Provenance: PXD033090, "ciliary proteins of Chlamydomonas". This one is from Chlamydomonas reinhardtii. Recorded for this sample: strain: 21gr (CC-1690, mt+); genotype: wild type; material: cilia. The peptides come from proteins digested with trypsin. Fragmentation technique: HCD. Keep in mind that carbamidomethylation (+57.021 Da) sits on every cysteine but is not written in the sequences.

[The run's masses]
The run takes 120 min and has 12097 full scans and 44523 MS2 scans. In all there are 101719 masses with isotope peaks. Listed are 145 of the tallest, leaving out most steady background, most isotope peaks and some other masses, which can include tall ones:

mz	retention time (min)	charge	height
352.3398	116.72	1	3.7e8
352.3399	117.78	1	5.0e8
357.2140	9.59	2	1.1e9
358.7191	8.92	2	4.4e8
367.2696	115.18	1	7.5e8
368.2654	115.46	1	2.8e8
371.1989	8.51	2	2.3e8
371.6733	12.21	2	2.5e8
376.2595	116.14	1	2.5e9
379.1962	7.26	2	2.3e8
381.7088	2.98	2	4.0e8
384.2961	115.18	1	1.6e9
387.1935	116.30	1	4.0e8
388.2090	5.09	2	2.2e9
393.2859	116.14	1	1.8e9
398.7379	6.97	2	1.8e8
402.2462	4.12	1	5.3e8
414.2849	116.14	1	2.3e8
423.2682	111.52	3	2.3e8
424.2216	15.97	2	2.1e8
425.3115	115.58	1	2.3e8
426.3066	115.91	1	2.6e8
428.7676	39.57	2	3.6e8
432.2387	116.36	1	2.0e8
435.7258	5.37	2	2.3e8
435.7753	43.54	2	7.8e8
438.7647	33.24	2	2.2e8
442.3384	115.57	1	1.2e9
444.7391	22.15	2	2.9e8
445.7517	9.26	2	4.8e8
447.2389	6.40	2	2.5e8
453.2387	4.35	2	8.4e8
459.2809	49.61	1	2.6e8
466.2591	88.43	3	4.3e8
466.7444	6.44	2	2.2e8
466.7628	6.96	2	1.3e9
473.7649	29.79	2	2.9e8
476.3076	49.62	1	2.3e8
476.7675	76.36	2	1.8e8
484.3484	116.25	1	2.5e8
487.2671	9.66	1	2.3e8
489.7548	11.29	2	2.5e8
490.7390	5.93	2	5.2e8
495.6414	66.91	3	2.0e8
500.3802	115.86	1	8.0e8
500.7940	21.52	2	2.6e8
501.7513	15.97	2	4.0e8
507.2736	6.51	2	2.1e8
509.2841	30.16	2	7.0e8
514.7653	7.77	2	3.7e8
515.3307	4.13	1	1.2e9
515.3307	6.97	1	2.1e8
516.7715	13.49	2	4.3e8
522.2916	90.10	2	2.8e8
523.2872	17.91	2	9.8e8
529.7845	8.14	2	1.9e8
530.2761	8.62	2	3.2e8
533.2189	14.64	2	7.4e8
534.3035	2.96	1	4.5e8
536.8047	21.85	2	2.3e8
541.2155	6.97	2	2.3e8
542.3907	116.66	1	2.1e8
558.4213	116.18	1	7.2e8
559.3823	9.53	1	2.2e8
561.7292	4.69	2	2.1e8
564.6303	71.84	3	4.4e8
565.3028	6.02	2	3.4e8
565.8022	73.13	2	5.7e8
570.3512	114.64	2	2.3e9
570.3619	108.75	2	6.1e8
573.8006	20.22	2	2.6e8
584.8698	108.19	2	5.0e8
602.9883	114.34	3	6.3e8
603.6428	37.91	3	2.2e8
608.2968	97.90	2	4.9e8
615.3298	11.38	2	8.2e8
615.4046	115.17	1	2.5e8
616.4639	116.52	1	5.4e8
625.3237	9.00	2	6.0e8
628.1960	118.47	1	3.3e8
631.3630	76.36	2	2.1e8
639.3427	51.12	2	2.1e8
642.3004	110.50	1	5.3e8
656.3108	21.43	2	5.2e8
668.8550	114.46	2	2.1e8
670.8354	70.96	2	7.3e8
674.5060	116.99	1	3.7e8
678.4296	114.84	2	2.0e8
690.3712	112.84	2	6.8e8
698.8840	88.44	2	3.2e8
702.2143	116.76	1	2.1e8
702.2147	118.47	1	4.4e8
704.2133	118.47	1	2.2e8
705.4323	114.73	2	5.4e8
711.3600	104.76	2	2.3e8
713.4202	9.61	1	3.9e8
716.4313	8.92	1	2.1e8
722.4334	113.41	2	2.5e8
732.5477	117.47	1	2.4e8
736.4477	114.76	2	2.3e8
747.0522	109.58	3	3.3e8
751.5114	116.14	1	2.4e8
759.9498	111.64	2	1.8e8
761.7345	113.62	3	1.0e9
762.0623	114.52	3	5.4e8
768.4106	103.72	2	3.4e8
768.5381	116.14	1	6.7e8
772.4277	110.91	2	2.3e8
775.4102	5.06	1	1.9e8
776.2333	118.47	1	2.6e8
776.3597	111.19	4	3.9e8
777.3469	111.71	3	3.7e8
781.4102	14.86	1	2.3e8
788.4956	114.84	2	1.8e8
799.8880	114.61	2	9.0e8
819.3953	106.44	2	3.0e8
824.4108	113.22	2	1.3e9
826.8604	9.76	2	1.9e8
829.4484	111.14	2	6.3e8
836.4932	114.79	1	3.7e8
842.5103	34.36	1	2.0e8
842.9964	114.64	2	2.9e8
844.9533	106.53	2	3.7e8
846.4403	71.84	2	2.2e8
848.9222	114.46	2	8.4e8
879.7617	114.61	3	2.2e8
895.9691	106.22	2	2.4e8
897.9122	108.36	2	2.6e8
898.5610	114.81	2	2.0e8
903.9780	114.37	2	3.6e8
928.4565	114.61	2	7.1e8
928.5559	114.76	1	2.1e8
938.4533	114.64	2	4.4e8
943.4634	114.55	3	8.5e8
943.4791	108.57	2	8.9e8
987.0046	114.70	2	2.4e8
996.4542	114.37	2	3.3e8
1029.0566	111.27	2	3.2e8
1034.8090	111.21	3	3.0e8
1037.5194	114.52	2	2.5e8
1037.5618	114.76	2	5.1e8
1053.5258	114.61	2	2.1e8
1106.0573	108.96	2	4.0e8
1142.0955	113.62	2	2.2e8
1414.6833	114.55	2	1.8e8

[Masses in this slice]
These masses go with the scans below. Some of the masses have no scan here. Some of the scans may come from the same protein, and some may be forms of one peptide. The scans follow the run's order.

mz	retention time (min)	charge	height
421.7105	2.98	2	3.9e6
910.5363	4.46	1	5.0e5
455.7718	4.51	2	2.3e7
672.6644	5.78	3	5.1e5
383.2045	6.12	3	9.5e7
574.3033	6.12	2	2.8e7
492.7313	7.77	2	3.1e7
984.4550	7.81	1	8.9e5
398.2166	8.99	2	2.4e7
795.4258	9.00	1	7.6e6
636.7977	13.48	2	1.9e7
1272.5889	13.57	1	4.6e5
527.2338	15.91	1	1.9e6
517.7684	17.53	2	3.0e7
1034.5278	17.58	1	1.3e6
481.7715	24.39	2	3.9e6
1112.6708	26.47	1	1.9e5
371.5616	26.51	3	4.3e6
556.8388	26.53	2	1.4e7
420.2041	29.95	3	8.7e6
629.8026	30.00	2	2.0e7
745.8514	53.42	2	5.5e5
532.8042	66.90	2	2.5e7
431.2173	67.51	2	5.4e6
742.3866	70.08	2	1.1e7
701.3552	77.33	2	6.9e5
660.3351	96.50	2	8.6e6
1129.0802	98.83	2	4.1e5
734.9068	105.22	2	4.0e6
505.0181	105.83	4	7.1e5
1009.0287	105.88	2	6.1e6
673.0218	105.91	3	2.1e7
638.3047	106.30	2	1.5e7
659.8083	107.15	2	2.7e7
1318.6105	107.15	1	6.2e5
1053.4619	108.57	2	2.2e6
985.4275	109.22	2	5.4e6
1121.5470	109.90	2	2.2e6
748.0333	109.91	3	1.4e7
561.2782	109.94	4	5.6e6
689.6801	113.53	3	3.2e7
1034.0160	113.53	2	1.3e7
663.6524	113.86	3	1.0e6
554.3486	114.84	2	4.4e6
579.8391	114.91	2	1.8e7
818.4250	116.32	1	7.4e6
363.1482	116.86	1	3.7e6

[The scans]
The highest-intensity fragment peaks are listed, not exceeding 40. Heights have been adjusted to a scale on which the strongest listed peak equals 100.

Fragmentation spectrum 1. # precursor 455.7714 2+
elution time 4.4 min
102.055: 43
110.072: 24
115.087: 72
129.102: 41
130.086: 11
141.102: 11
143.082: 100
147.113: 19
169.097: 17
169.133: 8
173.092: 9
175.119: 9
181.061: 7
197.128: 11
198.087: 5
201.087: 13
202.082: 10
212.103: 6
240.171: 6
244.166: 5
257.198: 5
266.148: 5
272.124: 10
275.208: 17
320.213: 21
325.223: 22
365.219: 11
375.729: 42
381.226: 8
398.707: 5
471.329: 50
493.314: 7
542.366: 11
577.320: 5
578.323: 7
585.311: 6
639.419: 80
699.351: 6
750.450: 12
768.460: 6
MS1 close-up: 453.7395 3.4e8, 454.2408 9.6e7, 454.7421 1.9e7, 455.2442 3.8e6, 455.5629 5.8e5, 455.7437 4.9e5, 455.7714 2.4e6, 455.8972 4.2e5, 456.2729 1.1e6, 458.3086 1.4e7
ID: AAEPAPVKK (confidence 99%)
Peak annotations:
| m/z | ion |
|---|---|
| 102.055 | immonium E |
| 115.087 | a2 |
| 129.102 | y1-H2O |
| 130.086 | y1-NH3 |
| 141.102 | internal PA-CO |
| 143.082 | b2 |
| 147.113 | y1 |
| 169.097 | internal PA |
| 169.133 | internal PV-CO |
| 173.092 | internal AE-CO |
| 197.128 | internal PV |
| 201.087 | internal AE |
| 257.198 | y2-H2O |
| 266.148 | internal PAP |
| 272.124 | b3 |
| 275.208 | y2 |
| 320.213 | y6++ |
| 325.223 | internal PVK |
| 365.219 | internal PAPV |
| 375.729 | y7-H2O++ |
| 471.329 | y4 |
| 493.314 | internal PAPVK |
| 542.366 | y5 |
| 639.419 | y6 |
| 750.450 | y7-H2O |
| 768.460 | y7 |

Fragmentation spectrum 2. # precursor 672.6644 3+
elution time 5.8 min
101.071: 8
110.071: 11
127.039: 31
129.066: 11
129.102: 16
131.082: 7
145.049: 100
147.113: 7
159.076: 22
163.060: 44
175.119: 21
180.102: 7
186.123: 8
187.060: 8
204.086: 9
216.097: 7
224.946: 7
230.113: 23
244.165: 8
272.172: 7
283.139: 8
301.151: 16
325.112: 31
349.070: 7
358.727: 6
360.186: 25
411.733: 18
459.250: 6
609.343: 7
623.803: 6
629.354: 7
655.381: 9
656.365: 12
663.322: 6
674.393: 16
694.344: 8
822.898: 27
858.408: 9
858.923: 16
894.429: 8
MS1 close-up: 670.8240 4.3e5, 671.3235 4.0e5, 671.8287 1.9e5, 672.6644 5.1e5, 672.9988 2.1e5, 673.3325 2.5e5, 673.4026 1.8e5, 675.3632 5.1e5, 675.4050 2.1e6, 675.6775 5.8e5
ID: SAAAAGGGAGVAGTHHSSLHGSR (confidence 90%)
Peak annotations:
| m/z | ion |
|---|---|
| 110.071 | immonium H |
| 131.082 | a2 |
| 159.076 | b2 |
| 175.119 | y1 |
| 230.113 | b3 |
| 283.139 | b4-H2O |
| 301.151 | b4 |
| 623.803 | y12++ |
| 822.898 | y18++ |
| 858.408 | y19++ |

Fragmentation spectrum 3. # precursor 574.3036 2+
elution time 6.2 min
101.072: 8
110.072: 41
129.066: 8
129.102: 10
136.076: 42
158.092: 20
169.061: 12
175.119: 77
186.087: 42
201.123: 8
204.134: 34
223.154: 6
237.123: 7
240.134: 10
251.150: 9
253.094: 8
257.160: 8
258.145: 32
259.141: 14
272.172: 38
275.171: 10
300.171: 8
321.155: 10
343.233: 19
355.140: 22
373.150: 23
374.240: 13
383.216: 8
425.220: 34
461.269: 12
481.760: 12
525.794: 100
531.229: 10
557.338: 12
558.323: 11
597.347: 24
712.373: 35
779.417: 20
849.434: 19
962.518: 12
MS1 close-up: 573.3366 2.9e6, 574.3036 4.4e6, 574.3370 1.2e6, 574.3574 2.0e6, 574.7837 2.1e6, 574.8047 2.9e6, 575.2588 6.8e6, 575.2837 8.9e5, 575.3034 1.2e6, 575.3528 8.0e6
ID: GQLHDTLHAR (confidence 99%)
Peak annotations:
| m/z | ion |
|---|---|
| 101.072 | immonium Q |
| 110.072 | immonium H |
| 158.092 | a2 |
| 169.061 | b2-NH3 |
| 175.119 | y1 |
| 186.087 | b2 |
| 383.216 | y3 |
| 425.220 | y7++ |
| 481.760 | y8++ |
| 597.347 | y5 |
| 712.373 | y6 |
| 849.434 | y7 |
| 962.518 | y8 |

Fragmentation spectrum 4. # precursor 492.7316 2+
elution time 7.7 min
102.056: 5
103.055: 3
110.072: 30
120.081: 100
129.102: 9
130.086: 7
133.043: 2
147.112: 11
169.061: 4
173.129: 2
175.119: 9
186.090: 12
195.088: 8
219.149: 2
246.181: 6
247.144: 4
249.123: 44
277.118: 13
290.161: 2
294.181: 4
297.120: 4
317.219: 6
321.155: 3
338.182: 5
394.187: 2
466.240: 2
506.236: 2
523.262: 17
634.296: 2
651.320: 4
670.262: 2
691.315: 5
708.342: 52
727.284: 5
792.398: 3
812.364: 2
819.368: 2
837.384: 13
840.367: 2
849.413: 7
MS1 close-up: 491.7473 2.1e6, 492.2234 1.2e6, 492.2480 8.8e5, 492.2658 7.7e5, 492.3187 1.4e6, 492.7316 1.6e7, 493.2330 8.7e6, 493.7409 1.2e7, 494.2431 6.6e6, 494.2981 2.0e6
ID: FEGQGQYR (confidence 99%)
Peak annotations:
| m/z | ion |
|---|---|
| 102.056 | immonium E |
| 120.081 | immonium F |
| 175.119 | y1 |
| 249.123 | a2 |
| 277.118 | b2 |
| 321.155 | y2-NH3 |
| 338.182 | y2 |
| 466.240 | y3 |
| 506.236 | y4-NH3 |
| 523.262 | y4 |
| 634.296 | y5-NH3 |
| 651.320 | y5 |
| 691.315 | y6-NH3 |
| 708.342 | y6 |
| 819.368 | y7-H2O |
| 837.384 | y7 |

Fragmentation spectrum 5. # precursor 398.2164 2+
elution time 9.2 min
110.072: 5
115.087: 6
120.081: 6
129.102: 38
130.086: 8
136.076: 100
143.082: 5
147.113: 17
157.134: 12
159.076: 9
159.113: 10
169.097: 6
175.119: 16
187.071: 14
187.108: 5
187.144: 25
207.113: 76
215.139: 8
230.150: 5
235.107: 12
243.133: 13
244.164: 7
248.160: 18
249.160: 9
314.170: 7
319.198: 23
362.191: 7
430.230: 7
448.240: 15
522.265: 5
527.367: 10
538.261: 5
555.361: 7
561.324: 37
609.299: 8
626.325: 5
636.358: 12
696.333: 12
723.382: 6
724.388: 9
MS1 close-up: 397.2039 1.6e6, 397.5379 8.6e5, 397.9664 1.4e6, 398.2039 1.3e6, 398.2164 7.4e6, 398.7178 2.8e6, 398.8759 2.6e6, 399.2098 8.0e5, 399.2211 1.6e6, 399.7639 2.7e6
ID: AYLEATK (confidence 99%)
Peak annotations:
| m/z | ion |
|---|---|
| 129.102 | y1-H2O |
| 130.086 | y1-NH3 |
| 136.076 | immonium Y |
| 147.113 | y1 |
| 207.113 | a2 |
| 215.139 | internal LE-CO |
| 230.150 | y2-H2O |
| 235.107 | b2 |
| 243.133 | internal LE |
| 248.160 | y2 |
| 314.170 | internal LEA |
| 319.198 | y3 |
| 430.230 | y4-H2O |
| 448.240 | y4 |
| 561.324 | y5 |
| 724.388 | y6 |

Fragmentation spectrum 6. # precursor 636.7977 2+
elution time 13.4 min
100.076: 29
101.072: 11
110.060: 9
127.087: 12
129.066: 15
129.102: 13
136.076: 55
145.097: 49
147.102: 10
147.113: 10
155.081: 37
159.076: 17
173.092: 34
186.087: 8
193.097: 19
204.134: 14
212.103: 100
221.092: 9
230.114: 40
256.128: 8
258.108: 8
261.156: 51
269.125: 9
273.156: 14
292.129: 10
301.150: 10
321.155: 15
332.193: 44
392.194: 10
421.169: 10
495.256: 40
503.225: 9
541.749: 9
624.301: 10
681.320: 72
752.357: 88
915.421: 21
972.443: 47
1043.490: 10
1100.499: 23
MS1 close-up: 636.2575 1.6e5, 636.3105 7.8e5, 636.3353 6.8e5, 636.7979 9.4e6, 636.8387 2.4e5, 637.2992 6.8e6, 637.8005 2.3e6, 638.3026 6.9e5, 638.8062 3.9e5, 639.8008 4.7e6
ID: ATGAGYAGEYAGGK (confidence 99%)
Peak annotations:
| m/z | ion |
|---|---|
| 101.072 | internal GA-CO |
| 129.066 | internal GA |
| 129.102 | y1-H2O |
| 136.076 | immonium Y |
| 145.097 | a2 |
| 147.113 | y1 |
| 155.081 | b2-H2O |
| 159.076 | internal TG |
| 173.092 | b2 |
| 186.087 | internal GAG |
| 193.097 | internal GY-CO |
| 204.134 | y2 |
| 212.103 | b3-H2O |
| 221.092 | internal GY |
| 230.114 | b3 |
| 258.108 | internal AGE |
| 261.156 | y3 |
| 273.156 | a4 |
| 292.129 | internal AGY |
| 301.150 | b4 |
| 332.193 | y4 |
| 421.169 | internal YAGE |
| 495.256 | y5 |
| 503.225 | b6-H2O |
| 541.749 | y12-H2O++ |
| 624.301 | y6 |
| 681.320 | y7 |
| 752.357 | y8 |
| 915.421 | y9 |
| 972.443 | y10 |
| 1100.499 | y12 |

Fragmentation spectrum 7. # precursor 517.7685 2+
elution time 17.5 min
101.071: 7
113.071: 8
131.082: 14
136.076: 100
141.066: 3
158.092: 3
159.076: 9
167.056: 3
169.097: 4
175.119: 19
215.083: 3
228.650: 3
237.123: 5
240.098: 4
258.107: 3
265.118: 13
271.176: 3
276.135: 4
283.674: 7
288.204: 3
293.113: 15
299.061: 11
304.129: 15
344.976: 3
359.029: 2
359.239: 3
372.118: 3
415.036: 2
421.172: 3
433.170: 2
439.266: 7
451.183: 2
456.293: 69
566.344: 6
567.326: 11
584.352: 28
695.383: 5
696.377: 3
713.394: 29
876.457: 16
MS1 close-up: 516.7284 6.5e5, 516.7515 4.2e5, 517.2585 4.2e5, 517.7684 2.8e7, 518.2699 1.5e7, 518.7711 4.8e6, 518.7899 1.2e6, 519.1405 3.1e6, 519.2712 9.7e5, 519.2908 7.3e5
ID: GTYEQPALR (confidence 99%)
Peak annotations:
| m/z | ion |
|---|---|
| 101.071 | immonium Q |
| 131.082 | a2 |
| 136.076 | immonium Y |
| 141.066 | b2-H2O |
| 158.092 | y1-NH3 |
| 159.076 | b2 |
| 169.097 | internal PA |
| 175.119 | y1 |
| 228.650 | y4++ |
| 237.123 | internal TY-CO |
| 240.098 | internal EQ-H2O |
| 258.107 | internal EQ |
| 265.118 | internal TY |
| 271.176 | y2-NH3 |
| 288.204 | y2 |
| 293.113 | internal YE |
| 304.129 | b3-H2O |
| 359.239 | y3 |
| 421.172 | internal YEQ |
| 433.170 | b4-H2O |
| 439.266 | y4-NH3 |
| 451.183 | b4 |
| 456.293 | y4 |
| 567.326 | y5-NH3 |
| 584.352 | y5 |
| 695.383 | y6-H2O |
| 713.394 | y6 |
| 876.457 | y7 |

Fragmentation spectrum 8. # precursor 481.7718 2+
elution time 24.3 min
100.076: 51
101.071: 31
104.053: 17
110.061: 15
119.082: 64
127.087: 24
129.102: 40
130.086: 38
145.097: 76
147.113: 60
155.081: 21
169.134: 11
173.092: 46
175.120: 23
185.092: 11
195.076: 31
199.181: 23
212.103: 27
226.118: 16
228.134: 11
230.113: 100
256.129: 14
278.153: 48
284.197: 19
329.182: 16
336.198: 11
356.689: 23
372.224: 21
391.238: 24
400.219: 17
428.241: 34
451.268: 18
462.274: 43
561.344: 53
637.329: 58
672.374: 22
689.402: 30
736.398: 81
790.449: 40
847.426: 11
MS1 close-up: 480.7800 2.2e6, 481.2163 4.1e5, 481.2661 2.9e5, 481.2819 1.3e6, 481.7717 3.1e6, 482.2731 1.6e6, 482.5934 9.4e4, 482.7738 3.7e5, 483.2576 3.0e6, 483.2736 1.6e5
ID: ATTQVALMK (confidence 99%)
Peak annotations:
| m/z | ion |
|---|---|
| 101.071 | immonium Q |
| 104.053 | immonium M |
| 129.102 | y1-H2O |
| 130.086 | y1-NH3 |
| 145.097 | a2 |
| 147.113 | y1 |
| 155.081 | b2-H2O |
| 173.092 | b2 |
| 212.103 | internal TQ-H2O |
| 228.134 | internal QV |
| 230.113 | internal TQ |
| 256.129 | b3-H2O |
| 278.153 | y2 |
| 284.197 | internal VAL |
| 329.182 | internal TQV |
| 391.238 | y3 |
| 400.219 | internal TQVA |
| 462.274 | y4 |
| 561.344 | y5 |
| 672.374 | y6-NH3 |
| 689.402 | y6 |
| 790.449 | y7 |

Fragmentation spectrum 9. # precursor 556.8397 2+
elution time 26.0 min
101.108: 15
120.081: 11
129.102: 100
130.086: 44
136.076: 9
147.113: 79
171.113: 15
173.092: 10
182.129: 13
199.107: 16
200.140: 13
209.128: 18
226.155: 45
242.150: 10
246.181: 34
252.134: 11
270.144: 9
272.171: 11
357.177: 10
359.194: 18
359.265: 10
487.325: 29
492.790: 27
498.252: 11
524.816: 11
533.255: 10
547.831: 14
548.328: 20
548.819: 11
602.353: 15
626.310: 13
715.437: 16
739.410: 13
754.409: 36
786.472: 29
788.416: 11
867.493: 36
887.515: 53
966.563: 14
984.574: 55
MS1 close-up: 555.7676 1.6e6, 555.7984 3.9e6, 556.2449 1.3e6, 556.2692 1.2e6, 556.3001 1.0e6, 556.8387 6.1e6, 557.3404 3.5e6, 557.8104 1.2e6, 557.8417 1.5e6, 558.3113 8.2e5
ID: KPTALDGALVK (confidence 99%)
Peak annotations:
| m/z | ion |
|---|---|
| 101.108 | a1 |
| 129.102 | y1-H2O |
| 130.086 | y1-NH3 |
| 147.113 | y1 |
| 171.113 | internal PT-CO |
| 173.092 | internal TA |
| 199.107 | internal PT |
| 209.128 | b2-NH3 |
| 226.155 | b2 |
| 242.150 | internal GAL |
| 246.181 | y2 |
| 252.134 | internal PTA-H2O |
| 270.144 | internal PTA |
| 357.177 | internal ALDG |
| 359.265 | y3 |
| 487.325 | y5 |
| 492.790 | y10++ |
| 498.252 | internal PTALD |
| 547.831 | precursor-H2O++ |
| 548.328 | precursor-NH3++ |
| 602.353 | y6 |
| 715.437 | y7 |
| 754.409 | b8 |
| 786.472 | y8 |
| 867.493 | b9 |
| 887.515 | y9 |
| 966.563 | b10 |
| 984.574 | y10 |

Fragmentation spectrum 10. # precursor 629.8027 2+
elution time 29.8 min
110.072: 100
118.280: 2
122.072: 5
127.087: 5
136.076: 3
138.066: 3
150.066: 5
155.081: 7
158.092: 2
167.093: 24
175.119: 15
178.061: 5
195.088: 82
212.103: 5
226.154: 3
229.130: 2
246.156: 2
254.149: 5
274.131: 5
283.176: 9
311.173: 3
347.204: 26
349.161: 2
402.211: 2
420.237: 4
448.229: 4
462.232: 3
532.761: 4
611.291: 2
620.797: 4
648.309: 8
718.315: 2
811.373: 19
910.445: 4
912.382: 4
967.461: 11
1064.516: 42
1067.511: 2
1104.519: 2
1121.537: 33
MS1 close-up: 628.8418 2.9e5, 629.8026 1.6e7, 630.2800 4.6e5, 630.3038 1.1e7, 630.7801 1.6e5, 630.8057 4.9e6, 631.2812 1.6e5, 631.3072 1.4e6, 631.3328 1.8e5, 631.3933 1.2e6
ID: HGPGVYWDTAR (confidence 99%)
Peak annotations:
| m/z | ion |
|---|---|
| 110.072 | immonium H |
| 127.087 | internal GP-CO |
| 136.076 | immonium Y |
| 155.081 | internal GP |
| 158.092 | y1-NH3 |
| 167.093 | a2 |
| 175.119 | y1 |
| 195.088 | b2 |
| 212.103 | internal GPG |
| 229.130 | y2-NH3 |
| 246.156 | y2 |
| 254.149 | internal PGV |
| 274.131 | b3-H2O |
| 311.173 | internal GPGV |
| 347.204 | y3 |
| 349.161 | b4 |
| 420.237 | a5 |
| 448.229 | b5 |
| 462.232 | y4 |
| 532.761 | y9++ |
| 611.291 | b6 |
| 620.797 | precursor-H2O++ |
| 648.309 | y5 |
| 718.315 | internal PGVYWD |
| 811.373 | y6 |
| 910.445 | y7 |
| 967.461 | y8 |
| 1064.516 | y9 |
| 1104.519 | y10-NH3 |
| 1121.537 | y10 |

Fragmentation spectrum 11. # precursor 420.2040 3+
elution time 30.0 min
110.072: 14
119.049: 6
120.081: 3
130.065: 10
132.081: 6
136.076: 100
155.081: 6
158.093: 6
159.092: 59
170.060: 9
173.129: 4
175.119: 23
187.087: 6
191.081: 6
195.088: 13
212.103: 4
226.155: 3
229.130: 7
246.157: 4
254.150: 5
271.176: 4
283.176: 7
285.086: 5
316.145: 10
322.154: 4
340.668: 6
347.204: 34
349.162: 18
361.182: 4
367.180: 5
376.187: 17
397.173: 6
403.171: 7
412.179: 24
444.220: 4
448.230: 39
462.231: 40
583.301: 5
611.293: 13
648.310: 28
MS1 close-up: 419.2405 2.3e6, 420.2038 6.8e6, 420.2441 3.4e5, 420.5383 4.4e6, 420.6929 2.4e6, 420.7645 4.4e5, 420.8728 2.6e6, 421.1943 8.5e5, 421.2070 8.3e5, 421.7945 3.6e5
Same neutral mass as scan 10, in a different charge state and at about the same time. The peaks in common include scan 10's b4, b5, b6, y1, y2, y3, y4 and y5.
ID: HGPGVYWDTAR (confidence 99%)
Peak annotations:
| m/z | ion |
|---|---|
| 110.072 | immonium H |
| 136.076 | immonium Y |
| 155.081 | internal GP |
| 158.093 | y1-NH3 |
| 159.092 | immonium W |
| 175.119 | y1 |
| 195.088 | b2 |
| 212.103 | internal GPG |
| 229.130 | y2-NH3 |
| 246.157 | y2 |
| 254.150 | internal PGV |
| 316.145 | y5-NH3++ |
| 347.204 | y3 |
| 349.162 | b4 |
| 444.220 | y4-H2O |
| 448.230 | b5 |
| 462.231 | y4 |
| 583.301 | a6 |
| 611.293 | b6 |
| 648.310 | y5 |

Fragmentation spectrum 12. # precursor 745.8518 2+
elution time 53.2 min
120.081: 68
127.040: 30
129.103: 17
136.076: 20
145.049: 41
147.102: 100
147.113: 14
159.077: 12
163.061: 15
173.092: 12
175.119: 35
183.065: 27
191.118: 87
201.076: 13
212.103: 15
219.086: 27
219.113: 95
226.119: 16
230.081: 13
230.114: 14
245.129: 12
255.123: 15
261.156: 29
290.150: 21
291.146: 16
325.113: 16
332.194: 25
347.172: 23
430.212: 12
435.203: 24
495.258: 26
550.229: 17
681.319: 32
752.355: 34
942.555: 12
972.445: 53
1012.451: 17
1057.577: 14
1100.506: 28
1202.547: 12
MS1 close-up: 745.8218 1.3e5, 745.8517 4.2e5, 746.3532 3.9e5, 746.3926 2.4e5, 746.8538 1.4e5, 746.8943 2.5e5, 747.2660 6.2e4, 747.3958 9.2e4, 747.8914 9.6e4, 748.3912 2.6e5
Compared with scan 6, the neutral mass is about 218.11 Da heavier. The peaks in common include scan 6's y1, y3, y4, y5, y7, y8, y10 and y12.
ID: AFATGAGYAGEYAGGK (confidence 99%)
Peak annotations:
| m/z | ion |
|---|---|
| 120.081 | immonium F |
| 129.103 | y1-H2O |
| 136.076 | immonium Y |
| 147.113 | y1 |
| 159.077 | internal TG |
| 173.092 | internal AT |
| 191.118 | a2 |
| 212.103 | internal ATG-H2O |
| 219.113 | b2 |
| 230.114 | internal ATG |
| 261.156 | y3 |
| 290.150 | b3 |
| 332.194 | y4 |
| 430.212 | b5-H2O |
| 495.258 | y5 |
| 681.319 | y7 |
| 752.355 | y8 |
| 972.445 | y10 |
| 1100.506 | y12 |

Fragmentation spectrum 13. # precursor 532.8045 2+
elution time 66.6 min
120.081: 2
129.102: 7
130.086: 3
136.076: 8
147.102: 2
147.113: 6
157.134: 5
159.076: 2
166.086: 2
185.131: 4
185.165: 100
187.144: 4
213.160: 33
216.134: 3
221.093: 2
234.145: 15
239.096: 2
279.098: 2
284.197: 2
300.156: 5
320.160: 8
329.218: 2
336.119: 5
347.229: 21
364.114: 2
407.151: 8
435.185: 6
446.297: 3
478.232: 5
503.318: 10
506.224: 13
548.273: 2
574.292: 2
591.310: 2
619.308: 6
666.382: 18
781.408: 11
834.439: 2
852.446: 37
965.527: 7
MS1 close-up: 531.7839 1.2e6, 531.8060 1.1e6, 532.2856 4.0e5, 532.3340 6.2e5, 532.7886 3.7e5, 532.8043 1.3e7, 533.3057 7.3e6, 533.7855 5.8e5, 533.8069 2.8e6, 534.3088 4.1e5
ID: VLADYGVLSK (confidence 99%)
Peak annotations:
| m/z | ion |
|---|---|
| 129.102 | y1-H2O |
| 130.086 | y1-NH3 |
| 136.076 | immonium Y |
| 147.113 | y1 |
| 185.165 | a2 |
| 213.160 | b2 |
| 216.134 | y2-H2O |
| 221.093 | internal YG |
| 234.145 | y2 |
| 279.098 | internal DY |
| 284.197 | b3 |
| 300.156 | internal LAD |
| 320.160 | internal YGV |
| 329.218 | y3-H2O |
| 336.119 | internal DYG |
| 347.229 | y3 |
| 435.185 | internal DYGV |
| 446.297 | y4 |
| 503.318 | y5 |
| 591.310 | a6 |
| 619.308 | b6 |
| 666.382 | y6 |
| 781.408 | y7 |
| 834.439 | y8-H2O |
| 852.446 | y8 |
| 965.527 | y9 |

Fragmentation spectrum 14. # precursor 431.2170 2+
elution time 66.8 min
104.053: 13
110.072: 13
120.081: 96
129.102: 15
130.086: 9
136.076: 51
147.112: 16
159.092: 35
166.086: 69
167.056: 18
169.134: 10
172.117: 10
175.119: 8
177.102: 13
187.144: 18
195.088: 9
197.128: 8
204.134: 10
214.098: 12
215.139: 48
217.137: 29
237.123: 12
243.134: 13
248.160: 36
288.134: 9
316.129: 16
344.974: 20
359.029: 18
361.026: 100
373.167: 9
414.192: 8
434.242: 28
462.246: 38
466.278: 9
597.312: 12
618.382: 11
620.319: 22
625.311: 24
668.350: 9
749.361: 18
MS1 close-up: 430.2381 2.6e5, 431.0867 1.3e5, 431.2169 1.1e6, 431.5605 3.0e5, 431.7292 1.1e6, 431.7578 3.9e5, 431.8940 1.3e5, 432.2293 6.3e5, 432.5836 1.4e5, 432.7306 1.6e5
ID: HGPGLYAF (confidence 95%)
Peak annotations:
| m/z | ion |
|---|---|
| 110.072 | immonium H |
| 120.081 | immonium F |
| 136.076 | immonium Y |
| 166.086 | y1 |
| 195.088 | b2 |
| 237.123 | y2 |
| 462.246 | b5 |
| 597.312 | a6 |
| 625.311 | b6 |

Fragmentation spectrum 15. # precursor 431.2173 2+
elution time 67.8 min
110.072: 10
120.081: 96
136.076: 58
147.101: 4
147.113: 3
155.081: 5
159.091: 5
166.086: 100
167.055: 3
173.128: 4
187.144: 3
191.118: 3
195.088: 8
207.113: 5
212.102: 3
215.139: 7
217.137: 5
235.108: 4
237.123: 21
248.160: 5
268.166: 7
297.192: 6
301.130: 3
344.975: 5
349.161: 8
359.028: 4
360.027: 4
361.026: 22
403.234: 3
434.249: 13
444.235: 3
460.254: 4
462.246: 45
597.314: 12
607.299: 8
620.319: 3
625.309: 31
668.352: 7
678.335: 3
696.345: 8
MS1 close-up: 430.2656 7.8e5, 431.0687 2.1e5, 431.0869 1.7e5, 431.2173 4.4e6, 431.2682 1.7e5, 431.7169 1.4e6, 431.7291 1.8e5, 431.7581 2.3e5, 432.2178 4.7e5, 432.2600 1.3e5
Same precursor as scan 14. The peaks in common include scan 14's b2, b5, b6, y1 and y2.
ID: HGPGLYAF (confidence 98%)
Peak annotations:
| m/z | ion |
|---|---|
| 110.072 | immonium H |
| 120.081 | immonium F |
| 136.076 | immonium Y |
| 155.081 | internal GP |
| 166.086 | y1 |
| 195.088 | b2 |
| 207.113 | internal YA-CO |
| 212.102 | internal GPG |
| 235.108 | internal YA |
| 237.123 | y2 |
| 268.166 | internal PGL |
| 349.161 | b4 |
| 434.249 | a5 |
| 444.235 | b5-H2O |
| 462.246 | b5 |
| 597.314 | a6 |
| 607.299 | b6-H2O |
| 625.309 | b6 |
| 668.352 | a7 |
| 678.335 | b7-H2O |
| 696.345 | b7 |

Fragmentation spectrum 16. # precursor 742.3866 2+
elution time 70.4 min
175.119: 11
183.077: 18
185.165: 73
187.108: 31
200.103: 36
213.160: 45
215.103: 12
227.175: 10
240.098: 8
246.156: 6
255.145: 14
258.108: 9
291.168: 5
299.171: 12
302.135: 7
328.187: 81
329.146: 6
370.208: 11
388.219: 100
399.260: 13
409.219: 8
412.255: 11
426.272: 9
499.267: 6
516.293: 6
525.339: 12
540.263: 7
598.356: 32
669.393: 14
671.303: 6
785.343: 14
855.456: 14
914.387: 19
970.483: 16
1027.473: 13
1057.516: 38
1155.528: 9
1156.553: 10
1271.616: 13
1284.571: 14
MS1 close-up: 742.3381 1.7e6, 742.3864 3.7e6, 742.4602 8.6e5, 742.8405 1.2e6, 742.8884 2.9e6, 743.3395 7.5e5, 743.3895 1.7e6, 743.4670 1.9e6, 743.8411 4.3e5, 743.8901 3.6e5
ID: LVDVSN[Deamidated]GEAPLPGSK (confidence 99%)
Peak annotations:
| m/z | ion |
|---|---|
| 185.165 | a2 |
| 187.108 | internal VS |
| 213.160 | b2 |
| 215.103 | internal VD |
| 240.098 | internal GEA-H2O |
| 258.108 | internal GEA |
| 291.168 | y3 |
| 302.135 | internal DVS |
| 328.187 | b3 |
| 370.208 | y4-H2O |
| 388.219 | y4 |
| 598.356 | y6 |
| 669.393 | y7 |
| 855.456 | y9 |
| 970.483 | y10 |
| 1057.516 | y11 |
| 1271.616 | y13 |

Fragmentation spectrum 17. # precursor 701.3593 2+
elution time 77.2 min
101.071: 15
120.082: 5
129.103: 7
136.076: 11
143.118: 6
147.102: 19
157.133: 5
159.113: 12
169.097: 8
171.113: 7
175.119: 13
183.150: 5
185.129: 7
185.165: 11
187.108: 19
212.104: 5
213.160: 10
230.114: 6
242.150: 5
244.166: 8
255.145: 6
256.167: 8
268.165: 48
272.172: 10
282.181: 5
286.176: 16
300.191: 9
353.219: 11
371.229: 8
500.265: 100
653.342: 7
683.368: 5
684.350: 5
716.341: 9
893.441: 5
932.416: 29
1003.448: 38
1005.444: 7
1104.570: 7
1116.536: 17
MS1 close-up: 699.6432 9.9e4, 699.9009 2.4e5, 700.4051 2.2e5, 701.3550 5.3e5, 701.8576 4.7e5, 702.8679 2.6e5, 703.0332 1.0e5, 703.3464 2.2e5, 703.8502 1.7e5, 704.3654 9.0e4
ID: VSVLASETDPMPR (confidence 99%)
Peak annotations:
| m/z | ion |
|---|---|
| 157.133 | internal LA-CO |
| 159.113 | a2 |
| 169.097 | b2-H2O |
| 175.119 | y1 |
| 185.129 | internal LA |
| 185.165 | internal VL-CO |
| 187.108 | b2 |
| 213.160 | internal VL |
| 255.145 | y2-NH3 |
| 268.165 | b3-H2O |
| 272.172 | y2 |
| 282.181 | internal SVL-H2O |
| 286.176 | b3 |
| 300.191 | internal SVL |
| 371.229 | internal SVLA |
| 500.265 | y4 |
| 716.341 | y6 |
| 932.416 | y8 |
| 1003.448 | y9 |
| 1116.536 | y10 |

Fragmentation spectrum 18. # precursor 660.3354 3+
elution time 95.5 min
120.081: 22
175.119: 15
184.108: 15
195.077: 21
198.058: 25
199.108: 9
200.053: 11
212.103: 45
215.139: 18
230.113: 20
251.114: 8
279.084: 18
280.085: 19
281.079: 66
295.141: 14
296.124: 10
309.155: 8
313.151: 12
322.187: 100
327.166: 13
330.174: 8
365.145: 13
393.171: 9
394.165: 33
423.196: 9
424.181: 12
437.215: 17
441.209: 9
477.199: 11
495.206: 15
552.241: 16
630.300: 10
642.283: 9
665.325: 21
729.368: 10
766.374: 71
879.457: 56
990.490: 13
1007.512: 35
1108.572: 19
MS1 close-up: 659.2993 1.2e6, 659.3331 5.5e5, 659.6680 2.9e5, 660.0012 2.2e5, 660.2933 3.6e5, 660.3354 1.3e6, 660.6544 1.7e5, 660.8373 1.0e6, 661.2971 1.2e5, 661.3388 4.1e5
ID: not identified
Seems to contain ions of: NPTQITLDDFR, 2+, precursor 660.34. Ions: y1 175.119, b2 212.103, b3 313.151, y2 322.187, y3 437.215, b4 441.209, y4 552.241, y5 665.325, y6 766.374, y7 879.457, y8 1007.512

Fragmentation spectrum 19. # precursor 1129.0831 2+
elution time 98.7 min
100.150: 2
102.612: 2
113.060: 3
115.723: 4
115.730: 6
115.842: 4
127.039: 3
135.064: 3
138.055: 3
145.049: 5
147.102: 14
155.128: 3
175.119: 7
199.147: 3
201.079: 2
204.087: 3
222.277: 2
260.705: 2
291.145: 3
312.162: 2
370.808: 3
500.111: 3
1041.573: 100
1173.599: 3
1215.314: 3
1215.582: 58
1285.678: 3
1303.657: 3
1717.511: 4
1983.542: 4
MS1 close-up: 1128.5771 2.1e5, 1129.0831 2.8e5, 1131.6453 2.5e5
ID: unidentified

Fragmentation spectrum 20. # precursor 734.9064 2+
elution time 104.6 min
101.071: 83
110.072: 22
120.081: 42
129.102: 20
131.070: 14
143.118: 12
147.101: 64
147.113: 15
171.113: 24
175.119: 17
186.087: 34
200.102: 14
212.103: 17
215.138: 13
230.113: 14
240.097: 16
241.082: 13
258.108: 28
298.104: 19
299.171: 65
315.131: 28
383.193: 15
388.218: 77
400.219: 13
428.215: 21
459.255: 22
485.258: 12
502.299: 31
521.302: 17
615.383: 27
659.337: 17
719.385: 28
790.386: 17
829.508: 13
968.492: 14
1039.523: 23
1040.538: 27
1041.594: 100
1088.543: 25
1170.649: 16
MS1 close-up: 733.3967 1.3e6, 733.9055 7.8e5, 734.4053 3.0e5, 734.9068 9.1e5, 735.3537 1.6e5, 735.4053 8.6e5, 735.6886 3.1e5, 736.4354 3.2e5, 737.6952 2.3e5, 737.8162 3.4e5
ID: IGQEPDTIINQLK (confidence 99%)
Peak annotations:
| m/z | ion |
|---|---|
| 101.071 | immonium Q |
| 129.102 | y1-H2O |
| 143.118 | a2 |
| 147.113 | y1 |
| 171.113 | b2 |
| 299.171 | b3 |
| 315.131 | internal GQE |
| 400.219 | a4 |
| 428.215 | b4 |
| 502.299 | y4 |
| 521.302 | y9++ |
| 615.383 | y5 |
| 829.508 | y7 |
| 1041.594 | y9 |

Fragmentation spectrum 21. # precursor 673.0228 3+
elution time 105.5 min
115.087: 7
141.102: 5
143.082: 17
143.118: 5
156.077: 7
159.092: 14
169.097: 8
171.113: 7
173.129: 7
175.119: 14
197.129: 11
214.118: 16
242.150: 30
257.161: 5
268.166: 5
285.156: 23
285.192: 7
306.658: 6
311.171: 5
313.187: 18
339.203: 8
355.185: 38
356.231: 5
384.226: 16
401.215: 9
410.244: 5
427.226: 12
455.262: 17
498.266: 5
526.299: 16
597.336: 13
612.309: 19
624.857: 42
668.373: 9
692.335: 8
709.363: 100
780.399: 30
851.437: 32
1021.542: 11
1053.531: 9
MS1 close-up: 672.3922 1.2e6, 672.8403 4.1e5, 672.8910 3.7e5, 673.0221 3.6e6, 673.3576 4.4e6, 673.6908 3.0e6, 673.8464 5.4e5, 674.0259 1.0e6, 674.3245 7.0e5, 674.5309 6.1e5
ID: AAVAAAAAAAEQGLAAPPNPER (confidence 99%)
Peak annotations:
| m/z | ion |
|---|---|
| 115.087 | a2 |
| 141.102 | internal AP-CO |
| 143.082 | b2 |
| 143.118 | internal AV-CO |
| 169.097 | internal AP |
| 171.113 | internal AV |
| 175.119 | y1 |
| 214.118 | internal AAA |
| 242.150 | b3 |
| 285.156 | internal AAAA |
| 285.192 | a4 |
| 306.658 | y5++ |
| 313.187 | b4 |
| 355.185 | y6++ |
| 356.231 | a5 |
| 384.226 | b5 |
| 401.215 | y3 |
| 455.262 | b6 |
| 526.299 | b7 |
| 597.336 | b8 |
| 612.309 | y5 |
| 668.373 | b9 |
| 692.335 | y6-NH3 |
| 709.363 | y6 |
| 780.399 | y7 |
| 851.437 | y8 |
| 1021.542 | y10 |
| 1053.531 | b13 |

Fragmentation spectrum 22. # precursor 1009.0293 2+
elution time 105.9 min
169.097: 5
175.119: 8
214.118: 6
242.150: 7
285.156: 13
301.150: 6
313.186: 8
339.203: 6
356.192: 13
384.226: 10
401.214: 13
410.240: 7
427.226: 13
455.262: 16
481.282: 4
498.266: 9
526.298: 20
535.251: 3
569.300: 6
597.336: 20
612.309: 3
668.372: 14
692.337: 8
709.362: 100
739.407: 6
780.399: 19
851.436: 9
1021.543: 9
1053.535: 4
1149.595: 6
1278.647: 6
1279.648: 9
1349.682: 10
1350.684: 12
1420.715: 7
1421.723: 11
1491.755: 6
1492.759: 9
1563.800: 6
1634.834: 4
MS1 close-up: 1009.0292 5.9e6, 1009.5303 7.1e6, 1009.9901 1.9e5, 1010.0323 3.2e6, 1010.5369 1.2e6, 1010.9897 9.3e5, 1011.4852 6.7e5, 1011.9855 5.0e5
Same neutral mass as scan 21, in a different charge state and at about the same time. The peaks in common include that scan's b13, y1, y3, y5, y6, y7, y8 and y10.
ID: AAVAAAAAAAEQGLAAPPNPER (confidence 99%)
Peak annotations:
| m/z | ion |
|---|---|
| 169.097 | internal AP |
| 175.119 | y1 |
| 214.118 | internal AAA |
| 242.150 | b3 |
| 285.156 | internal AAAA |
| 313.186 | b4 |
| 384.226 | b5 |
| 401.214 | y3 |
| 455.262 | b6 |
| 526.298 | b7 |
| 535.251 | internal PPNPE |
| 597.336 | b8 |
| 612.309 | y5 |
| 668.372 | b9 |
| 692.337 | y6-NH3 |
| 709.362 | y6 |
| 739.407 | b10 |
| 780.399 | y7 |
| 851.436 | y8 |
| 1021.543 | y10 |
| 1053.535 | b13 |
| 1149.595 | y11 |
| 1278.647 | y12 |
| 1279.648 | y12 13C |
| 1349.682 | y13 |
| 1350.684 | y13 13C |
| 1420.715 | y14 |
| 1421.723 | y14 13C |
| 1491.755 | y15 |
| 1492.759 | y15 13C |

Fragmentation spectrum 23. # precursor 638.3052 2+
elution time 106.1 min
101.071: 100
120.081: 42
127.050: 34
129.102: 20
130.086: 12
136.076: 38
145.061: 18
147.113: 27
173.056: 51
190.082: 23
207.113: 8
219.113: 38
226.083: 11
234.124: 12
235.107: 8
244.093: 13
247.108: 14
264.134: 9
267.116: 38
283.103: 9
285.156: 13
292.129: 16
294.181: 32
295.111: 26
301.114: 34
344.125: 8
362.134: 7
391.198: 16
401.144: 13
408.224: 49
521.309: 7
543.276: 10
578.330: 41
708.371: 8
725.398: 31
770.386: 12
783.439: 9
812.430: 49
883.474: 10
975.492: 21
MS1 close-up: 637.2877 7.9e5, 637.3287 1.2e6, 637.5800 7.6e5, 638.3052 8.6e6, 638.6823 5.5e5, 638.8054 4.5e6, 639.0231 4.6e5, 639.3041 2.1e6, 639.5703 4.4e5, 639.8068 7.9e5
ID: GDQYSFGINFK (confidence 99%)
Peak annotations:
| m/z | ion |
|---|---|
| 101.071 | immonium Q |
| 120.081 | immonium F |
| 129.102 | y1-H2O |
| 130.086 | y1-NH3 |
| 136.076 | immonium Y |
| 145.061 | a2 |
| 147.113 | y1 |
| 173.056 | b2 |
| 207.113 | internal SF-CO |
| 235.107 | internal SF |
| 244.093 | internal DQ |
| 264.134 | internal QY-CO |
| 283.103 | b3-H2O |
| 285.156 | internal GIN |
| 292.129 | internal QY |
| 294.181 | y2 |
| 301.114 | b3 |
| 391.198 | y3-NH3 |
| 408.224 | y3 |
| 521.309 | y4 |
| 543.276 | y9-H2O++ |
| 578.330 | y5 |
| 708.371 | y6-NH3 |
| 725.398 | y6 |
| 812.430 | y7 |
| 975.492 | y8 |

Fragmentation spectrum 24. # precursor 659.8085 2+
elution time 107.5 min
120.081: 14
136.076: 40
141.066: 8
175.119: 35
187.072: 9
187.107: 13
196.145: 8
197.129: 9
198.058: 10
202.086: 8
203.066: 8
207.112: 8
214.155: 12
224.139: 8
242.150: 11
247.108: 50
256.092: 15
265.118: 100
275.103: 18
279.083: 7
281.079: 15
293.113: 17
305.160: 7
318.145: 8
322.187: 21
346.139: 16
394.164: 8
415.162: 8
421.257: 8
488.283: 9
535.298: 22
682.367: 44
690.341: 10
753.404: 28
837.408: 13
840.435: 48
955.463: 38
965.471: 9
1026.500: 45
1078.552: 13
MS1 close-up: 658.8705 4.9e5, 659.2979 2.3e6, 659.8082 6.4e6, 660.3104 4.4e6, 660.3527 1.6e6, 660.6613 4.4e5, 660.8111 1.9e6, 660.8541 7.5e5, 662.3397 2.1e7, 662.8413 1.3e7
ID: EYADSAFNVFR (confidence 99%)
Peak annotations:
| m/z | ion |
|---|---|
| 120.081 | immonium F |
| 136.076 | immonium Y |
| 175.119 | y1 |
| 187.072 | internal AD |
| 203.066 | internal DS |
| 265.118 | a2 |
| 275.103 | b2-H2O |
| 293.113 | b2 |
| 305.160 | y2-NH3 |
| 322.187 | y2 |
| 346.139 | b3-H2O |
| 421.257 | y3 |
| 535.298 | y4 |
| 682.367 | y5 |
| 753.404 | y6 |
| 840.435 | y7 |
| 955.463 | y8 |
| 1026.500 | y9 |
Likely also present: QLLQFSDIAER, 2+, precursor 660.35. Ions: b2 242.150, y4 488.283, y6 690.341, y7 837.408, y8 965.471, y9 1078.552

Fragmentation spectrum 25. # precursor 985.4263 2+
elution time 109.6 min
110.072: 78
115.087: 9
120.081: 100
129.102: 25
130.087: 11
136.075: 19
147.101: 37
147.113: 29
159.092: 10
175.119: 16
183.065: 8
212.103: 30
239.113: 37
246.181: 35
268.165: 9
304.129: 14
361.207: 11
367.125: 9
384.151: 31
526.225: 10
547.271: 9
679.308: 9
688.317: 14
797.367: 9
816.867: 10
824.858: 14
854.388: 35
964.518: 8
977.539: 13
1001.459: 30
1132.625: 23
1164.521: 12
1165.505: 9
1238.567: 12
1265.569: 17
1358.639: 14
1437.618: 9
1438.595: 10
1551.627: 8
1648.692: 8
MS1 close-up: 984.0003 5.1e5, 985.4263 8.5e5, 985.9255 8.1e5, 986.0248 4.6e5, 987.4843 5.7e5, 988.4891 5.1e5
ID: SSFPNGDTYFGSYADDVK (confidence 99%)
Peak annotations:
| m/z | ion |
|---|---|
| 120.081 | immonium F |
| 129.102 | y1-H2O |
| 130.087 | y1-NH3 |
| 136.075 | immonium Y |
| 147.113 | y1 |
| 212.103 | internal PN |
| 246.181 | y2 |
| 304.129 | b3-H2O |
| 361.207 | y3 |
| 384.151 | internal PNGD |
| 547.271 | y5 |
| 797.367 | y7 |
| 824.858 | y15++ |
| 854.388 | y8 |
| 1001.459 | y9 |
| 1164.521 | y10 |
| 1265.569 | y11 |
| 1437.618 | y13 |

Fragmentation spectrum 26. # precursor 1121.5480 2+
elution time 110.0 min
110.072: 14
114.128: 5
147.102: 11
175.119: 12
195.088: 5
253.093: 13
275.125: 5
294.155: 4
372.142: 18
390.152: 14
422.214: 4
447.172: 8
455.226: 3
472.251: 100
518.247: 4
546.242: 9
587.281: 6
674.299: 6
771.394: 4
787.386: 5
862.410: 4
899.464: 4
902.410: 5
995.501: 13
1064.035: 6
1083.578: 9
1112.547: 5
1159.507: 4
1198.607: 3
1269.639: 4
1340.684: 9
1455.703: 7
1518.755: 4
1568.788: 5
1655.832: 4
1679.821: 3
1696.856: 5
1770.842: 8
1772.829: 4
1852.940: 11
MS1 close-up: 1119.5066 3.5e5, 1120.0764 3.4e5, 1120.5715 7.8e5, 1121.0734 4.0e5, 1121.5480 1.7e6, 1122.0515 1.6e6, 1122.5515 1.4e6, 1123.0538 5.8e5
ID: DHHGVQLDAADAIQAIDPAER (confidence 99%)
Peak annotations:
| m/z | ion |
|---|---|
| 110.072 | immonium H |
| 175.119 | y1 |
| 195.088 | internal HG |
| 253.093 | b2 |
| 275.125 | internal HH |
| 294.155 | internal HGV |
| 372.142 | b3-H2O |
| 390.152 | b3 |
| 422.214 | internal HGVQ |
| 447.172 | b4 |
| 455.226 | y4-NH3 |
| 472.251 | y4 |
| 518.247 | a5 |
| 546.242 | b5 |
| 587.281 | y5 |
| 674.299 | b6 |
| 771.394 | y7 |
| 787.386 | b7 |
| 899.464 | y8 |
| 902.410 | b8 |
| 995.501 | y19++ |
| 1064.035 | y20++ |
| 1083.578 | y10 |
| 1112.547 | precursor-H2O++ |
| 1159.507 | b11 |
| 1198.607 | y11 |
| 1269.639 | y12 |
| 1340.684 | y13 |
| 1455.703 | y14 |
| 1568.788 | y15 |
| 1655.832 | b16 |
| 1679.821 | y16-NH3 |
| 1696.856 | y16 |
| 1770.842 | b17 |
| 1852.940 | y18 |

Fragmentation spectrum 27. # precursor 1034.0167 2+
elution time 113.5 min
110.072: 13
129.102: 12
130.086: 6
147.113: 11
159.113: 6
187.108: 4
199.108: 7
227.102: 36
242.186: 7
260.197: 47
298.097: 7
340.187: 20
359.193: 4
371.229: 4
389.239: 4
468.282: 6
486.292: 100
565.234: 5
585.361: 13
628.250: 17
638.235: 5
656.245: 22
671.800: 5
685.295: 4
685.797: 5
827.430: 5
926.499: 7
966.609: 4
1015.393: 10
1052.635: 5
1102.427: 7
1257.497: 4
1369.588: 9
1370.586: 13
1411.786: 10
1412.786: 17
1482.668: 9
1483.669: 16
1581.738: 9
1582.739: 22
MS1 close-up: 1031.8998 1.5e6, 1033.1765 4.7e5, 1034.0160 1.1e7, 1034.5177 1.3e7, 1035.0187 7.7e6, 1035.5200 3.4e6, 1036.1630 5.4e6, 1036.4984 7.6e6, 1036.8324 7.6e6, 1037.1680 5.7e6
ID: SVGDCHPFDSPGLIVPELK (confidence 99%)
Peak annotations:
| m/z | ion |
|---|---|
| 110.072 | immonium H |
| 129.102 | y1-H2O |
| 130.086 | y1-NH3 |
| 147.113 | y1 |
| 159.113 | a2 |
| 187.108 | b2 |
| 199.108 | internal PE-CO |
| 227.102 | internal PE |
| 242.186 | y2-H2O |
| 260.197 | y2 |
| 298.097 | internal CH |
| 340.187 | internal PEL |
| 371.229 | y3-H2O |
| 389.239 | y3 |
| 468.282 | y4-H2O |
| 486.292 | y4 |
| 585.361 | y5 |
| 628.250 | a6 |
| 638.235 | b6-H2O |
| 656.245 | b6 |
| 685.295 | b13++ |
| 685.797 | b13++ 13C |
| 1015.393 | b9 |
| 1052.635 | y10 |
| 1102.427 | b10 |
| 1369.588 | b13 |
| 1370.586 | b13 13C |
| 1411.786 | y13 |
| 1482.668 | b14 |
| 1581.738 | b15 |

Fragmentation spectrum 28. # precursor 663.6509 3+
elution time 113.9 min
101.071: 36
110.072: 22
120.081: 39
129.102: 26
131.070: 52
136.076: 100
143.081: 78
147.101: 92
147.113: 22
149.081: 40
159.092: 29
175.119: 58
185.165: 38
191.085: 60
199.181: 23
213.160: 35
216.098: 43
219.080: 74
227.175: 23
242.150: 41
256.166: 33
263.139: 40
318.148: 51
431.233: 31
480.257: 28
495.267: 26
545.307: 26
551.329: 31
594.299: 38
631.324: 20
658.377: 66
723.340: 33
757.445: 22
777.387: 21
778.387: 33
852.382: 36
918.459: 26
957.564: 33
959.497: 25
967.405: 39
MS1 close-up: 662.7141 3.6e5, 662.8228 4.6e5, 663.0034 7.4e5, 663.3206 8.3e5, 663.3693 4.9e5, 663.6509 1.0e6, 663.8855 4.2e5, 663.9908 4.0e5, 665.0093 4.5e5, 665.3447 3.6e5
ID: SMVLLVTN[Deamidated]YDEENGFTR (confidence 60%) / SMVLLVTNYDEENGFTR picked at isotope +1 (confidence 30%)
The 1 Da shift has two readings: isotope or deamidation.
Peak annotations (top candidate):
| m/z | ion |
|---|---|
| 120.081 | immonium F |
| 136.076 | immonium Y |
| 175.119 | y1 |
| 191.085 | a2 |
| 219.080 | b2 |
| 318.148 | b3 |
| 431.233 | b4 |
| 480.257 | y4 |
| 594.299 | y5 |
| 723.340 | y6 |
| 852.382 | y7 |
| 967.405 | y8 |

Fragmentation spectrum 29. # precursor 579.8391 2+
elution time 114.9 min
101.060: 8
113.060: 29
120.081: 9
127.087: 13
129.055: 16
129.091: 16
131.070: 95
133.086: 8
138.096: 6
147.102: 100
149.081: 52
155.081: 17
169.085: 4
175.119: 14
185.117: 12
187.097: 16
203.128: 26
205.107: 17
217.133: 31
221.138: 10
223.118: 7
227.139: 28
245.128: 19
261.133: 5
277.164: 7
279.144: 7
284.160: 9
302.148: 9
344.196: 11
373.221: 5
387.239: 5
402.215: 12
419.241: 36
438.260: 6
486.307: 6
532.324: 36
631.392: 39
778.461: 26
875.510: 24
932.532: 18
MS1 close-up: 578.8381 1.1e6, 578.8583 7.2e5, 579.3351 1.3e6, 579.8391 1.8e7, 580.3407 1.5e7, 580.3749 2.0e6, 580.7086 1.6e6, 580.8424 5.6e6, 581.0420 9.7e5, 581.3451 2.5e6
ID: [Acetyl]-ALGPFVLPFR (confidence 99%)
Peak annotations:
| m/z | ion |
|---|---|
| 120.081 | immonium F |
| 175.119 | y1 |
| 227.139 | b2 |
| 284.160 | b3 |
| 302.148 | internal GPF |
| 344.196 | internal PFV |
| 402.215 | y3-NH3 |
| 419.241 | y3 |
| 438.260 | y7++ |
| 532.324 | y4 |
| 631.392 | y5 |
| 778.461 | y6 |
| 875.510 | y7 |
| 932.532 | y8 |

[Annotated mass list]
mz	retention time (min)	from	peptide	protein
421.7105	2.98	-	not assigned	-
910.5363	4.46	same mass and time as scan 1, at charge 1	AAEPAPVKK	RSP1
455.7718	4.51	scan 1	AAEPAPVKK	RSP1
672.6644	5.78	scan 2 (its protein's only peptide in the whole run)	SAAAAGGGAGVAGTHHSSLHGSR	Protein kinase domain-containing protein (A0A2K3DUY8) (rests on one peptide)
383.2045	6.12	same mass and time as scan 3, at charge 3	GQLHDTLHAR	RSP1
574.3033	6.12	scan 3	GQLHDTLHAR	RSP1
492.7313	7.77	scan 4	FEGQGQYR	RSP1
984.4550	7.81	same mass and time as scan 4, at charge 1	FEGQGQYR	RSP1
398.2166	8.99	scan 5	AYLEATK	RSP1
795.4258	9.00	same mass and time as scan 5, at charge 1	AYLEATK	RSP1
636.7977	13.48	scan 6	ATGAGYAGEYAGGK	RSP1
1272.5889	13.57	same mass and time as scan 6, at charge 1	ATGAGYAGEYAGGK	RSP1
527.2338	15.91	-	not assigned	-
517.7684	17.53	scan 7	GTYEQPALR	RSP1
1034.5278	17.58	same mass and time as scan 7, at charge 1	GTYEQPALR	RSP1
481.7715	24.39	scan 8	ATTQVALMK	RSP1
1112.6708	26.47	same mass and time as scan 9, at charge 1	KPTALDGALVK	RSP1
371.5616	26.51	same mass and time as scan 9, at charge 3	KPTALDGALVK	RSP1
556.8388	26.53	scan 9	KPTALDGALVK	RSP1
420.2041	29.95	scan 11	HGPGVYWDTAR	RSP1
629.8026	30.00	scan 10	HGPGVYWDTAR	RSP1
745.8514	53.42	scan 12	AFATGAGYAGEYAGGK	RSP1
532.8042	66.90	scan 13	VLADYGVLSK	RSP1
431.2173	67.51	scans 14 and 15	HGPGLYAF	RSP1
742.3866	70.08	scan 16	LVDVSN[Deamidated]GEAPLPGSK	RSP1
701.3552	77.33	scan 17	VSVLASETDPMPR	YdbS-like PH domain-containing protein (A0A2K3E6F2)
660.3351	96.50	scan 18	not assigned	-
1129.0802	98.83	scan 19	not assigned	-
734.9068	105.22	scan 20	IGQEPDTIINQLK	RSP1
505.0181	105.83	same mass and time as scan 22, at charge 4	AAVAAAAAAAEQGLAAPPNPER	RSP1
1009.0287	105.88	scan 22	AAVAAAAAAAEQGLAAPPNPER	RSP1
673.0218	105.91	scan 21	AAVAAAAAAAEQGLAAPPNPER	RSP1
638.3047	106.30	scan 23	GDQYSFGINFK	RSP1
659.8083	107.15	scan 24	EYADSAFNVFR	RSP1
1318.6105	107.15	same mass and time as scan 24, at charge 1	EYADSAFNVFR	RSP1
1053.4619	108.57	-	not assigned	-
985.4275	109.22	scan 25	SSFPNGDTYFGSYADDVK	RSP1
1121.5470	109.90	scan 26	DHHGVQLDAADAIQAIDPAER	RSP1
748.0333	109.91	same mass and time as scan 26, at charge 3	DHHGVQLDAADAIQAIDPAER	RSP1
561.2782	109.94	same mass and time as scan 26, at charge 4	DHHGVQLDAADAIQAIDPAER	RSP1
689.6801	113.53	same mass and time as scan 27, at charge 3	SVGDCHPFDSPGLIVPELK	RSP1
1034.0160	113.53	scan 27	SVGDCHPFDSPGLIVPELK	RSP1
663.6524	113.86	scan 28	SMVLLVTN[Deamidated]YDEENGFTR (uncertain)	RSP1
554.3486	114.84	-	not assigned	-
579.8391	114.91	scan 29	[Acetyl]-ALGPFVLPFR	RSP1
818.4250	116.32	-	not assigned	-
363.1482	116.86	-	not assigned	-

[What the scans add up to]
- Scans 1, 3, 4, 5, 6, 7, 8, 9, 10, 11, 12, 13, 14, 15, 16, 20, 21, 22, 23, 24, 25, 26, 27, 28 and 29: 22 peptides of Flagellar radial spoke protein 1 (RSP1, Q27YU0). These scans cover residues 2-22, 42-62, 167-185, 193-213, 233-241, 368-384, 392-438, 444-452, 456-466, 477-496, 569-608, 632-639, 656-666 and 682-690 of its 814 residues.